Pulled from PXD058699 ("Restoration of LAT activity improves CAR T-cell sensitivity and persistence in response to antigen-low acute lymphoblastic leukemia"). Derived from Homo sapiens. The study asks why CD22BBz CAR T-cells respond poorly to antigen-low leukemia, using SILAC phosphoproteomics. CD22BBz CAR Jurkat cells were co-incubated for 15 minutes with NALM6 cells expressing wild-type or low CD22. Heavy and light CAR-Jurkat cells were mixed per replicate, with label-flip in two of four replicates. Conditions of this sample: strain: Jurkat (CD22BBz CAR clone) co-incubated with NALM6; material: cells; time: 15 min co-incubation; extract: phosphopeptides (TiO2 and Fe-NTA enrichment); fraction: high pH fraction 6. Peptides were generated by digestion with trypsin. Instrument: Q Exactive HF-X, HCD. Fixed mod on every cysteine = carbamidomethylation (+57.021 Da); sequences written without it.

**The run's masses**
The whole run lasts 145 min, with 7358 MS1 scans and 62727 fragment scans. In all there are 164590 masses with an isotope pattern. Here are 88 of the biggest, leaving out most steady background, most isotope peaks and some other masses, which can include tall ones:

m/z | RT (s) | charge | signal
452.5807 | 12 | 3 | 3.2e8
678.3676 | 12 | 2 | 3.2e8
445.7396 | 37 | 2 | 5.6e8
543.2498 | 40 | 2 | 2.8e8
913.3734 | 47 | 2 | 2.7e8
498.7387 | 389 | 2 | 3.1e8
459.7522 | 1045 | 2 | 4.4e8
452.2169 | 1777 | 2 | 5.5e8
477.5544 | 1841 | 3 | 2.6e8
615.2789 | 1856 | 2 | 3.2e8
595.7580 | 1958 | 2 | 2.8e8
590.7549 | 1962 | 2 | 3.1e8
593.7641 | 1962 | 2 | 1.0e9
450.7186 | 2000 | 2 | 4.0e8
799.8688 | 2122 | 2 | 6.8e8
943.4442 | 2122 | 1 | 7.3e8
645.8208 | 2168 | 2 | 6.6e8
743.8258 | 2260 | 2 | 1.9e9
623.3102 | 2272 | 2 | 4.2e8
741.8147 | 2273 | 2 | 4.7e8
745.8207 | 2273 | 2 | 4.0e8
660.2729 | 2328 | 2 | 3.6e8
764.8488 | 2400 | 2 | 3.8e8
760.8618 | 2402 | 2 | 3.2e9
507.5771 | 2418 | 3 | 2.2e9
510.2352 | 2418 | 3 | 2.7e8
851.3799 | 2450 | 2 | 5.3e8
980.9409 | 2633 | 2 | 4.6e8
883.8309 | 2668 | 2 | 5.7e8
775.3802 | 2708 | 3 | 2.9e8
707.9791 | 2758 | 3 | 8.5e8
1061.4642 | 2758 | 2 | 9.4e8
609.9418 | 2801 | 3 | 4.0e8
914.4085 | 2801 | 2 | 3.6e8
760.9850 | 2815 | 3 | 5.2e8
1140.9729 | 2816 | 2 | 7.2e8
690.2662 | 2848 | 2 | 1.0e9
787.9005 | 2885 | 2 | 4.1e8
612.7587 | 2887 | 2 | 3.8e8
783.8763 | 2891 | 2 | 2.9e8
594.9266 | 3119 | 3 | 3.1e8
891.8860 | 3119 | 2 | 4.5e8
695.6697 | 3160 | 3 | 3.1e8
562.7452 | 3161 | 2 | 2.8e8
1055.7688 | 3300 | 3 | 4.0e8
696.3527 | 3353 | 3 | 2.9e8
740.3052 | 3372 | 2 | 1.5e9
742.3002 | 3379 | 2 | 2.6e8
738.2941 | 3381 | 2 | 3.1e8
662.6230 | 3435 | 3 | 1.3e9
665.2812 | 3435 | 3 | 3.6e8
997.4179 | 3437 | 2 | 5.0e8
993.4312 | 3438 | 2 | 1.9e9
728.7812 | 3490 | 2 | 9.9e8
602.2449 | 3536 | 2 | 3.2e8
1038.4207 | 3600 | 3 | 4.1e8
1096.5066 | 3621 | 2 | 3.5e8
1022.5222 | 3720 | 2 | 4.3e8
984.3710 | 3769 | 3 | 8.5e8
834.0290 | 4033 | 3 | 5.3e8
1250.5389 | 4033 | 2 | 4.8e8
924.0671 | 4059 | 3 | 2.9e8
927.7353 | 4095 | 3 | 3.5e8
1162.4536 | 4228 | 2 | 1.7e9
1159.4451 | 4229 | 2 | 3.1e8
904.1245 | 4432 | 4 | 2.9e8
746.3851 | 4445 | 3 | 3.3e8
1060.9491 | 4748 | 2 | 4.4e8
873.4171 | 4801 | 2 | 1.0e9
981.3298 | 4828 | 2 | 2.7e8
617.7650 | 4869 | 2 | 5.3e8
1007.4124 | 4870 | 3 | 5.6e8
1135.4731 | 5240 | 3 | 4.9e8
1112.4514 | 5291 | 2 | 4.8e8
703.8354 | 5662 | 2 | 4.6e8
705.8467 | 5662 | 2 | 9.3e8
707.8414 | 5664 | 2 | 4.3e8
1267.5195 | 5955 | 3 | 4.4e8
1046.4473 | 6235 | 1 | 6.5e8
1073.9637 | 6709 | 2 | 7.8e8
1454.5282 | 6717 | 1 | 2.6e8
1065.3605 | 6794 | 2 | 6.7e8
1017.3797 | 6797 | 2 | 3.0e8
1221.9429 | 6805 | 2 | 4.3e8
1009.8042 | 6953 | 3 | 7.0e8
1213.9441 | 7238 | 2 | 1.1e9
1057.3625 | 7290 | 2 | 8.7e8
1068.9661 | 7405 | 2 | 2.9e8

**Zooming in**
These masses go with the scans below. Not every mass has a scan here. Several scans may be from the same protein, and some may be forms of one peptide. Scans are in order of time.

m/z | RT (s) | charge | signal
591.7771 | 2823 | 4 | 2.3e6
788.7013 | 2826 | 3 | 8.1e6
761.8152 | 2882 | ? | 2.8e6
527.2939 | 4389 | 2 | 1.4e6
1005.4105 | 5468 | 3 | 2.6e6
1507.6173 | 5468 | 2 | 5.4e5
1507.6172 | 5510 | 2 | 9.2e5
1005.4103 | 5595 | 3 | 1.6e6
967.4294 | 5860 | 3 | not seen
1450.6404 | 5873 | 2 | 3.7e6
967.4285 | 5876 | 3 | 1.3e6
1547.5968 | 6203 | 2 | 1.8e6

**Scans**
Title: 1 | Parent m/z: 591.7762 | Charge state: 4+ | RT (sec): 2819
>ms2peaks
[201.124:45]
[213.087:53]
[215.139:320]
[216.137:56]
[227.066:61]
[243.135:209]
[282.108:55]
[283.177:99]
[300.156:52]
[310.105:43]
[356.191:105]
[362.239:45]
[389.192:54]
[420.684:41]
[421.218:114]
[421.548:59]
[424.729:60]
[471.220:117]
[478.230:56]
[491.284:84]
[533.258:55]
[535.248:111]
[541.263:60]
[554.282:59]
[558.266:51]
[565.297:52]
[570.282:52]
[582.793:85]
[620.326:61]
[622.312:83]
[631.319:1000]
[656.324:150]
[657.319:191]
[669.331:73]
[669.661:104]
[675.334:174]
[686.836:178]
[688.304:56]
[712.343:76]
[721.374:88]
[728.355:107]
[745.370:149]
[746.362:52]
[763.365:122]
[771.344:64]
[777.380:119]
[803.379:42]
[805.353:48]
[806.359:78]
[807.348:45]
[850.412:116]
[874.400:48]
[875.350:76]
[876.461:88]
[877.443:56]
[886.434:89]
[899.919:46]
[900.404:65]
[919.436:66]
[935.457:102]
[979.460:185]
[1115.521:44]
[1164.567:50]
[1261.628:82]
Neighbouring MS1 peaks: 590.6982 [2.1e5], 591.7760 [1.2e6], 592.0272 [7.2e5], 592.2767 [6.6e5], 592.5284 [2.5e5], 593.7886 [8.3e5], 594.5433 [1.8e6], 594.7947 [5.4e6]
Candidate sequences:
* LEGPVS(+79.97)PDVEPGKEETEESKK - 0.99
Protein: Histone-lysine N-methyltransferase 2D (KMT2D, O14686)
Ions assigned: 213.09 -> int(PD), 215.14 -> a2, 243.14 -> b2, 283.18 -> int(PGK), 300.16 -> b3, 362.24 -> y3, 421.22 -> y11+++, 491.28 -> y4, 541.26 -> int(PGKEE), 554.28 -> y9++, 565.30 -> b6-H3PO4, 582.79 -> y10++, 620.33 -> y5, 622.31 -> y11-H2O++, 631.32 -> y11++, 686.84 -> y12-H2O++, 721.37 -> y6, 745.37 -> y13++, 777.38 -> b8-H3PO4, 850.41 -> y7, 875.35 -> b8, 935.46 -> y17-H3PO4++, 979.46 -> y8, 1164.57 -> y10, 1261.63 -> y11

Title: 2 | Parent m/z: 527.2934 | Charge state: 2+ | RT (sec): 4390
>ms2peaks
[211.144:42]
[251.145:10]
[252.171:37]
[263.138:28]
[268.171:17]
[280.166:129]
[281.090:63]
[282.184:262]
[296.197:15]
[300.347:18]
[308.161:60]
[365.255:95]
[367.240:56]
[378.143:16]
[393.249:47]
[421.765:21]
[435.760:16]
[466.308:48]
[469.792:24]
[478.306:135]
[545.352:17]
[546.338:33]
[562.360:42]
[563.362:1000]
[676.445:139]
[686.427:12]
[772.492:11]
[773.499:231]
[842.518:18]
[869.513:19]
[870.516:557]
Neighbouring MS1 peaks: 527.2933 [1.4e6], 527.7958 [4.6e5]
Candidate sequences:
* LS(+79.97)PLPVVSR(+6.02) - 0.99
Protein: Histone-lysine N-methyltransferase 2D (KMT2D, O14686)
Ions assigned: 211.14 -> int(PL), 251.15 -> y2-NH3, 268.17 -> y2, 280.17 -> b3-H3PO4, 281.09 -> b2, 282.18 -> y5++, 296.20 -> int(PVV), 367.24 -> y3, 378.14 -> b3, 393.25 -> b4-H3PO4, 421.77 -> y8-H3PO4++, 466.31 -> y4, 478.31 -> p-H3PO4++, 545.35 -> y5-H2O, 546.34 -> y5-NH3, 563.36 -> y5, 676.45 -> y6, 773.50 -> y7, 842.52 -> y8-H3PO4

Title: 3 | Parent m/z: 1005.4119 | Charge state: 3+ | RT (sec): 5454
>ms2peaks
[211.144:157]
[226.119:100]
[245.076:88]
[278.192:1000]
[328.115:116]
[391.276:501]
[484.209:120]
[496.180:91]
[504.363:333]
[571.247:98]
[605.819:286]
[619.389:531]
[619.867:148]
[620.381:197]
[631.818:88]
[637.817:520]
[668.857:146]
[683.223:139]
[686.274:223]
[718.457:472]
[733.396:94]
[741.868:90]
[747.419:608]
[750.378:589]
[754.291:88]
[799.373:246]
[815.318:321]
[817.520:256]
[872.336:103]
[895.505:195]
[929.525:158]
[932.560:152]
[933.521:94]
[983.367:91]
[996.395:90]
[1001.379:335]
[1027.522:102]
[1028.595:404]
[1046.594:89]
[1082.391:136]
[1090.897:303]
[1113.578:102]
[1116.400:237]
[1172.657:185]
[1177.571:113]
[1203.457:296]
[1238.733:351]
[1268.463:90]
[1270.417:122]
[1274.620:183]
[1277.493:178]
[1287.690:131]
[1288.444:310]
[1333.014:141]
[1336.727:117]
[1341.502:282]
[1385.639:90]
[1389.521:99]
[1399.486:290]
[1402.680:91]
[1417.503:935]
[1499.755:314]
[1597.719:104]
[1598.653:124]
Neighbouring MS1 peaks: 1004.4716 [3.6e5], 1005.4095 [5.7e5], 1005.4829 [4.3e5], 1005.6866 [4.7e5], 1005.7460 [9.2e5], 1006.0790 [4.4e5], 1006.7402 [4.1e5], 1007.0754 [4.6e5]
Candidate sequences:
* HSTSGTDEGEDGDEPDDGS(+79.97)NDVVDLLPR(+6.02) - 0.99
Protein: Cytoskeleton-associated protein 5 (CKAP5, Q14008)
Ions assigned: 211.14 -> int(LP), 245.08 -> int(DE), 278.19 -> y2, 328.12 -> int(PDD), 391.28 -> y3, 504.36 -> y4, 571.25 -> b6, 619.39 -> y5, 686.27 -> b7, 718.46 -> y6, 750.38 -> y14-H3PO4++, 799.37 -> y14++, 815.32 -> b8, 817.52 -> y7, 872.34 -> b9, 932.56 -> y8, 983.37 -> b10-H2O, 1001.38 -> b10, 1028.60 -> y9-H2O, 1046.59 -> y9, 1116.40 -> b11, 1288.44 -> b13, 1385.64 -> y12, 1399.49 -> b14-H2O, 1402.68 -> y13-H3PO4, 1417.50 -> b14, 1499.76 -> y14-H3PO4, 1597.72 -> y14

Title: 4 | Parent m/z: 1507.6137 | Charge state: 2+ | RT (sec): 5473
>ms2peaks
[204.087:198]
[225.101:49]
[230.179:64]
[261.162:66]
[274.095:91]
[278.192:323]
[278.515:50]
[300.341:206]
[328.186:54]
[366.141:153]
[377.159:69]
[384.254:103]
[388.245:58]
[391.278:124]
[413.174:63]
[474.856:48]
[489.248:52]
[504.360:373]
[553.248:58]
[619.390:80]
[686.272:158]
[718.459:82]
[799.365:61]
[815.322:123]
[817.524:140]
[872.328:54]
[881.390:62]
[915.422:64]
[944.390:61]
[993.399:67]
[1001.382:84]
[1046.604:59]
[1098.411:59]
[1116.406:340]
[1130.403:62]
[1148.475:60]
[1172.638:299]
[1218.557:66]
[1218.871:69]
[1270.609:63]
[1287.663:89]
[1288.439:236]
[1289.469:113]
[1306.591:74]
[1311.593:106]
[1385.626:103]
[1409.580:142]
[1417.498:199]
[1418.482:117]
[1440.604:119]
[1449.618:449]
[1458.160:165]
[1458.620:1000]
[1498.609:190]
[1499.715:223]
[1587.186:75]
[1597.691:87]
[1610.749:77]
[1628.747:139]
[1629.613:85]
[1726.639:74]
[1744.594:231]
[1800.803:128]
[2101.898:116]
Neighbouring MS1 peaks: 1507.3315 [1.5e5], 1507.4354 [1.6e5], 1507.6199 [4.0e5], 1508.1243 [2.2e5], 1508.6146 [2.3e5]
The same neutral mass as scan 3, in a different charge state and at about the same time. Recurring here: that scan's y4, y5, y6, y7, y9, y12, y14 and y14++.
Candidate sequences:
* HSTSGTDEGEDGDEPDDGS(+79.97)NDVVDLLPR(+6.02) - 0.99
Protein: Cytoskeleton-associated protein 5 (CKAP5, Q14008)
Ions assigned: 225.10 -> b2, 261.16 -> y2-NH3, 278.19 -> y2, 328.19 -> int(VDL), 391.28 -> y3, 413.17 -> b4, 504.36 -> y4, 553.25 -> b6-H2O, 619.39 -> y5, 686.27 -> b7, 718.46 -> y6, 799.37 -> y14++, 815.32 -> b8, 817.52 -> y7, 872.33 -> b9, 1001.38 -> b10, 1046.60 -> y9, 1098.41 -> b11-H2O, 1116.41 -> b11, 1172.64 -> y11-H3PO4, 1270.61 -> y11, 1287.66 -> y12-H3PO4, 1288.44 -> b13, 1385.63 -> y12, 1417.50 -> b14, 1458.62 -> p-H3PO4++, 1498.61 -> p-H2O++, 1499.72 -> y14-H3PO4, 1597.69 -> y14, 1744.59 -> b17, 1800.80 -> y17-H3PO4, 2101.90 -> y20-H3PO4

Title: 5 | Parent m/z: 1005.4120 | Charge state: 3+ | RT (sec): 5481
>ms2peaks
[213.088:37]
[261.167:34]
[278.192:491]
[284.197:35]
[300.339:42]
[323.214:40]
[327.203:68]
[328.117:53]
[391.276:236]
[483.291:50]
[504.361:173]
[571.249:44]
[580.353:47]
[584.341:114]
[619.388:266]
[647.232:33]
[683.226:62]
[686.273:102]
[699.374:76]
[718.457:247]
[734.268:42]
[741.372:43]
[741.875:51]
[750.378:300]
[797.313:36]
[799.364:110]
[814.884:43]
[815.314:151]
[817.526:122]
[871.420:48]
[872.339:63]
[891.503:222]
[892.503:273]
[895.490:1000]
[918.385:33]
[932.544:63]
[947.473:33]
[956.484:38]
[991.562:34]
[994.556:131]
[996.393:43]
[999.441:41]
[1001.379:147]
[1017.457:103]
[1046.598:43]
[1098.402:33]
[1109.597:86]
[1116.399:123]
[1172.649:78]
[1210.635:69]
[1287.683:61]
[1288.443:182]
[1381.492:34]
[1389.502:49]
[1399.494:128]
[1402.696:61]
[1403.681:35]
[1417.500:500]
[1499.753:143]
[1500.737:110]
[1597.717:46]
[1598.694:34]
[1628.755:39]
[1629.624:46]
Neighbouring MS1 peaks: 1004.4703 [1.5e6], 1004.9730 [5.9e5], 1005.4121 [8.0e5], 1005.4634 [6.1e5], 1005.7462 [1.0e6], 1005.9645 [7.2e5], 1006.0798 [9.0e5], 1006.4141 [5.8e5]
Same precursor as scan 3 and at about the same time. Shared peaks include scan 3's y4, y5, y6, y7, y8, y9, y14 and y14++.
Candidate sequences:
* HSTSGTDEGEDGDEPDDGS(+79.97)NDVVDLLPR(+6.02) - 0.99
Protein: Cytoskeleton-associated protein 5 (CKAP5, Q14008)
Ions assigned: 213.09 -> int(PD), 261.17 -> y2-NH3, 278.19 -> y2, 328.12 -> int(PDD), 391.28 -> y3, 504.36 -> y4, 571.25 -> b6, 619.39 -> y5, 686.27 -> b7, 718.46 -> y6, 750.38 -> y14-H3PO4++, 797.31 -> b8-H2O, 799.36 -> y14++, 815.31 -> b8, 817.53 -> y7, 872.34 -> b9, 932.54 -> y8, 1001.38 -> b10, 1046.60 -> y9, 1098.40 -> b11-H2O, 1116.40 -> b11, 1172.65 -> y11-H3PO4, 1288.44 -> b13, 1389.50 -> a14, 1399.49 -> b14-H2O, 1402.70 -> y13-H3PO4, 1417.50 -> b14, 1499.75 -> y14-H3PO4, 1597.72 -> y14

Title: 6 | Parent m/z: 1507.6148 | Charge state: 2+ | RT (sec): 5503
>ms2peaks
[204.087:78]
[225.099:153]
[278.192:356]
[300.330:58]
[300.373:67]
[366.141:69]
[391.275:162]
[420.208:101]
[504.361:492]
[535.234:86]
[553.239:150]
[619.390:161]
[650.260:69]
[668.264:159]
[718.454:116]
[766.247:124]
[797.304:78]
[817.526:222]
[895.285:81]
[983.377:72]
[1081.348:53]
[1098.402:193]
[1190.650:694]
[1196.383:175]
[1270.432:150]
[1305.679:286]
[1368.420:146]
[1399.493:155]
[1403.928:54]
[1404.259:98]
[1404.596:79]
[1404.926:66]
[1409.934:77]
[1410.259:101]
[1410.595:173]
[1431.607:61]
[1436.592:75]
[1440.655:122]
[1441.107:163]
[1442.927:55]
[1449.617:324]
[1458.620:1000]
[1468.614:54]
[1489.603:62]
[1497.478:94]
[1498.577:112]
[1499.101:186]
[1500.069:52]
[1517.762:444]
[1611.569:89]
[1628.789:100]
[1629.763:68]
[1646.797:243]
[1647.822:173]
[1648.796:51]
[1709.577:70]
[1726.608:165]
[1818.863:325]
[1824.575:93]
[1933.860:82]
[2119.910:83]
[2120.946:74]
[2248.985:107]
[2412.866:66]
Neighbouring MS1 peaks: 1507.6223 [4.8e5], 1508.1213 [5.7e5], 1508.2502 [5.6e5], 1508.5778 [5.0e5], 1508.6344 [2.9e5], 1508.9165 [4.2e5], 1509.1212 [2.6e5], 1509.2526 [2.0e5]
Candidate sequences:
* HSTS(+79.97)GTDEGEDGDEPDDGSNDVVDLLPR(+6.02) - 0.40
* HST(+79.97)SGTDEGEDGDEPDDGSNDVVDLLPR(+6.02) - 0.30
* HSTSGT(+79.97)DEGEDGDEPDDGSNDVVDLLPR(+6.02) - 0.20
* HS(+79.97)TSGTDEGEDGDEPDDGSNDVVDLLPR(+6.02) - 0.05
Protein: Cytoskeleton-associated protein 5 (CKAP5, Q14008)
Ions assigned under the best match: 225.10 -> b2, 278.19 -> y2, 391.28 -> y3, 504.36 -> y4, 553.24 -> b6-H3PO4, 619.39 -> y5, 668.26 -> b7-H3PO4, 718.45 -> y6, 766.25 -> b7, 797.30 -> b8-H3PO4, 817.53 -> y7, 895.29 -> b8, 983.38 -> b10-H3PO4, 1081.35 -> b10, 1098.40 -> b11-H3PO4, 1190.65 -> y11, 1196.38 -> b11, 1270.43 -> b13-H3PO4, 1305.68 -> y12, 1368.42 -> b13, 1399.49 -> b14-H3PO4, 1458.62 -> p-H3PO4++, 1497.48 -> b14, 1499.10 -> p-NH3++, 1517.76 -> y14, 1611.57 -> b16-H3PO4, 1628.79 -> y15-H2O, 1629.76 -> y15-NH3, 1646.80 -> y15, 1709.58 -> b16, 1726.61 -> b17-H3PO4, 1818.86 -> y17, 1824.58 -> b17, 1933.86 -> y18, 2119.91 -> y20, 2248.99 -> y21, 2412.87 -> b24-H3PO4

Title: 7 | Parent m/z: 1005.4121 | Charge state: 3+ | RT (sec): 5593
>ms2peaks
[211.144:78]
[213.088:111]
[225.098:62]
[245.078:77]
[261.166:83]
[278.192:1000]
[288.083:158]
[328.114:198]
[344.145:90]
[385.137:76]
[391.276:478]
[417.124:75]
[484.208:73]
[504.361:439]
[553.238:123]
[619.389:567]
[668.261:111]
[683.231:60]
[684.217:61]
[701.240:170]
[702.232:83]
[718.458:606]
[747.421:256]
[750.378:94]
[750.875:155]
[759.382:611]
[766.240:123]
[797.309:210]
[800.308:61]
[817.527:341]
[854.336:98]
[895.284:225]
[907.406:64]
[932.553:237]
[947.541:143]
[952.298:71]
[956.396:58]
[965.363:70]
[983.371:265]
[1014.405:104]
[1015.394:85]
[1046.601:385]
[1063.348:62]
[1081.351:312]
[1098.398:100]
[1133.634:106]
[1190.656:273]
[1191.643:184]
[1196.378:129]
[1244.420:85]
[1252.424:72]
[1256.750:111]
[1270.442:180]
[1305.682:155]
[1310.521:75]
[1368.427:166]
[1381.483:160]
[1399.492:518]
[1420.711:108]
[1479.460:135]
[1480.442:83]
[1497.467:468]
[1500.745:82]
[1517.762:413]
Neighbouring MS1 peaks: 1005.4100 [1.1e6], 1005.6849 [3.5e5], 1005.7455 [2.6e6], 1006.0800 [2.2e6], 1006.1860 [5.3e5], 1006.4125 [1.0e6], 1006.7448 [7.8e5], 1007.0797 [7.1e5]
The same precursor as scan 5, but 2 min later. A modification may sit on another residue here, which would move the fragments between the two sites. Recurring here: scan 5's y2, y3, y4, y5, y6, y7, y8 and y9.
Candidate sequences:
* HSTS(+79.97)GTDEGEDGDEPDDGSNDVVDLLPR(+6.02) - 0.50
* HST(+79.97)SGTDEGEDGDEPDDGSNDVVDLLPR(+6.02) - 0.30
* HSTSGT(+79.97)DEGEDGDEPDDGSNDVVDLLPR(+6.02) - 0.10
* HS(+79.97)TSGTDEGEDGDEPDDGSNDVVDLLPR(+6.02) - 0.10
Protein: Cytoskeleton-associated protein 5 (CKAP5, Q14008)
Ions assigned under the best match: 211.14 -> int(LP), 213.09 -> int(PD), 225.10 -> b2, 245.08 -> int(DE), 261.17 -> y2-NH3, 278.19 -> y2, 288.08 -> int(DGD), 328.11 -> int(PDD), 385.14 -> int(PDDG), 391.28 -> y3, 417.12 -> int(EDGD), 504.36 -> y4, 553.24 -> b6-H3PO4, 619.39 -> y5, 668.26 -> b7-H3PO4, 718.46 -> y6, 750.38 -> y14-H2O++, 750.88 -> y14-NH3++, 759.38 -> y14++, 766.24 -> b7, 797.31 -> b8-H3PO4, 817.53 -> y7, 854.34 -> b9-H3PO4, 895.28 -> b8, 932.55 -> y8, 952.30 -> b9, 983.37 -> b10-H3PO4, 1046.60 -> y9, 1063.35 -> b10-H2O, 1081.35 -> b10, 1098.40 -> b11-H3PO4, 1133.63 -> y10, 1190.66 -> y11, 1196.38 -> b11, 1270.44 -> b13-H3PO4, 1305.68 -> y12, 1368.43 -> b13, 1399.49 -> b14-H3PO4, 1420.71 -> y13, 1479.46 -> b14-H2O, 1497.47 -> b14, 1500.75 -> y14-NH3, 1517.76 -> y14

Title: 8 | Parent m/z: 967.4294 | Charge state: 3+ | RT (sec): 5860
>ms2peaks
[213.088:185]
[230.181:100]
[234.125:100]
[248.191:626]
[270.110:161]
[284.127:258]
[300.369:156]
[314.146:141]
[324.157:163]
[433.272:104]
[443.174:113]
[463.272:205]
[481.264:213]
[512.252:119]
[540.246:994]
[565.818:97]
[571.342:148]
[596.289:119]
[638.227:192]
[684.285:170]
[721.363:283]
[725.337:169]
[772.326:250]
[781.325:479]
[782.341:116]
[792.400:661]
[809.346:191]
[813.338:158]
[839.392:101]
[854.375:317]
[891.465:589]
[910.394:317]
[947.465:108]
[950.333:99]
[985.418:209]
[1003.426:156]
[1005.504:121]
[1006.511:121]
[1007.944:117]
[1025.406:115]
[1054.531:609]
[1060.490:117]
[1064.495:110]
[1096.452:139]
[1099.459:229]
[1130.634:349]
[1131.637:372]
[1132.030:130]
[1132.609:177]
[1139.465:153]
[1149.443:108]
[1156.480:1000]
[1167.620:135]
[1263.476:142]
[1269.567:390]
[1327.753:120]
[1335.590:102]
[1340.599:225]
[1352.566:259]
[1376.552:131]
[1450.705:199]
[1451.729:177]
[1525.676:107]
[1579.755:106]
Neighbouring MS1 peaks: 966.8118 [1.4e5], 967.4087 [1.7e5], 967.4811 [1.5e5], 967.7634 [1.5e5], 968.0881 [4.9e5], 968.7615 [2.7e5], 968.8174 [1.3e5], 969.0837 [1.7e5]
Candidate sequences:
* FS(+79.97)PPEPGDTPTDEPDALYVACQGQPK(+4.03) - 0.99
Protein: Histone-lysine N-methyltransferase 2D (KMT2D, O14686)
Ions assigned: 230.18 -> y2-H2O, 248.19 -> y2, 270.11 -> int(PGD), 284.13 -> int(EPG), 314.15 -> b3-H3PO4, 324.16 -> int(PPE), 433.27 -> y4, 540.25 -> b5-H3PO4, 638.23 -> b5, 721.36 -> y6, 792.40 -> y7, 809.35 -> b8-H3PO4, 839.39 -> y15-NH3++, 891.47 -> y8, 910.39 -> b9-H3PO4, 1054.53 -> y9, 1132.03 -> y21++, 1167.62 -> y10, 1352.57 -> b13-H3PO4

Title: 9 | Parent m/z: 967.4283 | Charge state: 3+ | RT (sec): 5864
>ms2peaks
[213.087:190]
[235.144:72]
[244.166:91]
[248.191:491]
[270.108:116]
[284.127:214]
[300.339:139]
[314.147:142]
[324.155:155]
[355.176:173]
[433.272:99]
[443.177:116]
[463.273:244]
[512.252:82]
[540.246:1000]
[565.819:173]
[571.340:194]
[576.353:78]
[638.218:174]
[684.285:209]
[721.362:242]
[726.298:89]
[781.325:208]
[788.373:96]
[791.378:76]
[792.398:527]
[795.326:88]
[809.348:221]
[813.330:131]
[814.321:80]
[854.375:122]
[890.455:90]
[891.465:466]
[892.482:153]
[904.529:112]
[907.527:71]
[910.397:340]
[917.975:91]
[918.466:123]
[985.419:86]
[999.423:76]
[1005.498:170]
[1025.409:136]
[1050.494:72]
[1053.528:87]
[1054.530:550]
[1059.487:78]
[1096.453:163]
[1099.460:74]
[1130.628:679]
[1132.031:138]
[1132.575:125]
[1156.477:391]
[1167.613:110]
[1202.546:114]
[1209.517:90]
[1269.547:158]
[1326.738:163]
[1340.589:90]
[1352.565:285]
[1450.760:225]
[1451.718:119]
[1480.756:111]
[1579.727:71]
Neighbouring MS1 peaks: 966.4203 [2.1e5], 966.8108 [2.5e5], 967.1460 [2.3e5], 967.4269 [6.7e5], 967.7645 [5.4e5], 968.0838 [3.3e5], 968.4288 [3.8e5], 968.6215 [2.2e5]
The same precursor as scan 8 and at about the same time. The peaks in common include that scan's y2, y4, y6, y7, y8, y9, y10 and y21++.
Candidate sequences:
* FS(+79.97)PPEPGDTPTDEPDALYVACQGQPK(+4.03) - 0.90
Protein: Histone-lysine N-methyltransferase 2D (KMT2D, O14686)
Ions assigned: 213.09 -> int(PD), 248.19 -> y2, 270.11 -> int(PGD), 284.13 -> int(EPG), 314.15 -> b3-H3PO4, 324.16 -> int(PPE), 433.27 -> y4, 443.18 -> int(PTDE), 540.25 -> b5-H3PO4, 638.22 -> b5, 721.36 -> y6, 792.40 -> y7, 809.35 -> b8-H3PO4, 891.47 -> y8, 910.40 -> b9-H3PO4, 1054.53 -> y9, 1132.03 -> y21++, 1167.61 -> y10, 1352.57 -> b13-H3PO4

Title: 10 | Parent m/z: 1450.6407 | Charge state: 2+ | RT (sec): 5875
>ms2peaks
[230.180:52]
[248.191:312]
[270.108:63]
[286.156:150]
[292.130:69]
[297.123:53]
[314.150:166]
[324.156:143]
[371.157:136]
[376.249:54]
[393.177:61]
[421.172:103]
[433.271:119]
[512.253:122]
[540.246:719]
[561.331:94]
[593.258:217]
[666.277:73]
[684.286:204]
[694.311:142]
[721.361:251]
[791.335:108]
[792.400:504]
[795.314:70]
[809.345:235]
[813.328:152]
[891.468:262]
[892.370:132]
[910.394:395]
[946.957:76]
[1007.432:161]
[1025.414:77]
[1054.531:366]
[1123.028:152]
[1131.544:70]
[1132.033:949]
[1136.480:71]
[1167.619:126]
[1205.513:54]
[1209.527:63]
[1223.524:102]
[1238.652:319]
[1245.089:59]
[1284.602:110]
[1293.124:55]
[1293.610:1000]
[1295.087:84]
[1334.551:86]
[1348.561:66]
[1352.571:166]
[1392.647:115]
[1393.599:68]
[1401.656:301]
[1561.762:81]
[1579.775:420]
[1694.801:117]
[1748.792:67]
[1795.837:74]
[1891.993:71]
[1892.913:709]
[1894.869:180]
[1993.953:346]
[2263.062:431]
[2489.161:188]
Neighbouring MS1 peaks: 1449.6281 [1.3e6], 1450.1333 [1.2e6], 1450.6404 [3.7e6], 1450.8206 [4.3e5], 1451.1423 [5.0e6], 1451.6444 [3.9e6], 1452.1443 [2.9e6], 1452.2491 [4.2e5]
Same neutral mass as scan 8, in a different charge state and at about the same time. Shared peaks include that scan's y2, y4, y6, y7, y8, y9, y10 and y21++.
Candidate sequences:
* FS(+79.97)PPEPGDTPTDEPDALYVACQGQPK(+4.03) - 0.99
Protein: Histone-lysine N-methyltransferase 2D (KMT2D, O14686)
Ions assigned: 230.18 -> y2-H2O, 248.19 -> y2, 270.11 -> int(PGD), 314.15 -> b3-H3PO4, 324.16 -> int(PPE), 371.16 -> int(PGDT), 376.25 -> y3, 433.27 -> y4, 540.25 -> b5-H3PO4, 561.33 -> y5, 593.26 -> int(PPEPGD), 721.36 -> y6, 792.40 -> y7, 809.35 -> b8-H3PO4, 891.47 -> y8, 910.39 -> b9-H3PO4, 946.96 -> y17++, 1054.53 -> y9, 1123.03 -> y21-H2O++, 1132.03 -> y21++, 1167.62 -> y10, 1223.52 -> b12-H3PO4, 1238.65 -> y11, 1245.09 -> y23++, 1284.60 -> y24-H2O++, 1293.61 -> y24++, 1352.57 -> b13-H3PO4, 1401.66 -> p-H3PO4++, 1561.76 -> y14-H2O, 1579.78 -> y14, 1694.80 -> y15, 1795.84 -> y16, 1892.91 -> y17, 1993.95 -> y18, 2263.06 -> y21, 2489.16 -> y23

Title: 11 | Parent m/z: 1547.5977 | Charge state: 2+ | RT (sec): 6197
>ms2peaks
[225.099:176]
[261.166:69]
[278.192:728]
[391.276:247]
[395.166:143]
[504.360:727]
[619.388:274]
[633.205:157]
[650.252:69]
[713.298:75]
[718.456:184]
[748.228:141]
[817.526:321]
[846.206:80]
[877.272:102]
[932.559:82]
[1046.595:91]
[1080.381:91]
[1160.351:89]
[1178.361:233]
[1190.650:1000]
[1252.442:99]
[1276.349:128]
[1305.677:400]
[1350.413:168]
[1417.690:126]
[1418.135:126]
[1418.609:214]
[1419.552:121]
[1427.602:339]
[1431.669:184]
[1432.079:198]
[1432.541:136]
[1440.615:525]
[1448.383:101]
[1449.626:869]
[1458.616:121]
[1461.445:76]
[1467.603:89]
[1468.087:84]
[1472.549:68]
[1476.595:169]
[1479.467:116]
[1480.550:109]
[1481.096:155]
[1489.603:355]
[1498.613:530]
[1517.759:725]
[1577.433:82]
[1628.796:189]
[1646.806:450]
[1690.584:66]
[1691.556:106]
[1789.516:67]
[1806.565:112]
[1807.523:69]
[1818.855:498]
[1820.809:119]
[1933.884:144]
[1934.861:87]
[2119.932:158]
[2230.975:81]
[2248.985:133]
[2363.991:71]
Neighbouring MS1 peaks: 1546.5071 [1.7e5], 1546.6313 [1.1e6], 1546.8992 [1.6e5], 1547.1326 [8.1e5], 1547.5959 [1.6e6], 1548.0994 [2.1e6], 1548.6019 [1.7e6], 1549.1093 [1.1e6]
Candidate sequences:
* HSTS(+79.97)GT(+79.97)DEGEDGDEPDDGSNDVVDLLPR(+6.02) - 0.45
* HST(+79.97)S(+79.97)GTDEGEDGDEPDDGSNDVVDLLPR(+6.02) - 0.25
* HST(+79.97)SGT(+79.97)DEGEDGDEPDDGSNDVVDLLPR(+6.02) - 0.15
* HS(+79.97)TS(+79.97)GTDEGEDGDEPDDGSNDVVDLLPR(+6.02) - 0.05
Protein: Cytoskeleton-associated protein 5 (CKAP5, Q14008)
Ions assigned under the best match: 225.10 -> b2, 261.17 -> y2-NH3, 278.19 -> y2, 391.28 -> y3, 395.17 -> b4-H3PO4, 504.36 -> y4, 619.39 -> y5, 633.21 -> b6-H3PO4, 718.46 -> y6, 748.23 -> b7-H3PO4, 817.53 -> y7, 846.21 -> b7, 877.27 -> b8-H3PO4, 932.56 -> y8, 1046.60 -> y9, 1178.36 -> b11-H3PO4, 1190.65 -> y11, 1276.35 -> b11, 1305.68 -> y12, 1350.41 -> b13-H3PO4, 1448.38 -> b13, 1479.47 -> b14-H3PO4, 1498.61 -> p-H3PO4++, 1517.76 -> y14, 1577.43 -> b14, 1628.80 -> y15-H2O, 1646.81 -> y15, 1789.52 -> b16, 1806.57 -> b17-H3PO4, 1818.86 -> y17, 1933.88 -> y18, 2119.93 -> y20, 2230.98 -> y21-H2O, 2248.99 -> y21, 2363.99 -> y22

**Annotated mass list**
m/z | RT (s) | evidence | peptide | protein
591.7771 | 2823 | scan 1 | LEGPVS(+79.97)PDVEPGKEETEESKK | KMT2D
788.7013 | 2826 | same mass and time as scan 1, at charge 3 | LEGPVS(+79.97)PDVEPGKEETEESKK | KMT2D
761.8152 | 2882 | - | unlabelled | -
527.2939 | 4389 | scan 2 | LS(+79.97)PLPVVSR(+6.02) | KMT2D
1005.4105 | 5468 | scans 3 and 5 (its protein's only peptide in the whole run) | HSTSGTDEGEDGDEPDDGS(+79.97)NDVVDLLPR(+6.02) | CKAP5 (rests on one peptide)
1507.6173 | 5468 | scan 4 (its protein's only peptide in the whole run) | HSTSGTDEGEDGDEPDDGS(+79.97)NDVVDLLPR(+6.02) | CKAP5 (rests on one peptide)
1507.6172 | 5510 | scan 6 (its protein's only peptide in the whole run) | HSTS(+79.97)GTDEGEDGDEPDDGSNDVVDLLPR(+6.02) (site uncertain) | CKAP5 (rests on one peptide)
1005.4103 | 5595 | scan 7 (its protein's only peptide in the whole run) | HSTS(+79.97)GTDEGEDGDEPDDGSNDVVDLLPR(+6.02) (site uncertain) | CKAP5 (rests on one peptide)
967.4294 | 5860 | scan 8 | FS(+79.97)PPEPGDTPTDEPDALYVACQGQPK(+4.03) | KMT2D
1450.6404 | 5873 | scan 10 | FS(+79.97)PPEPGDTPTDEPDALYVACQGQPK(+4.03) | KMT2D
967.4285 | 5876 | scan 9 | FS(+79.97)PPEPGDTPTDEPDALYVACQGQPK(+4.03) | KMT2D
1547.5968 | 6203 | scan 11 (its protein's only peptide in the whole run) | HSTS(+79.97)GT(+79.97)DEGEDGDEPDDGSNDVVDLLPR(+6.02) (site uncertain) | CKAP5 (rests on one peptide)

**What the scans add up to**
- Scans 1, 2, 8, 9 and 10: 3 peptides of Histone-lysine N-methyltransferase 2D (KMT2D, O14686). These scans cover residues 372-397, 653-661 and 1666-1686 of its 5537 residues.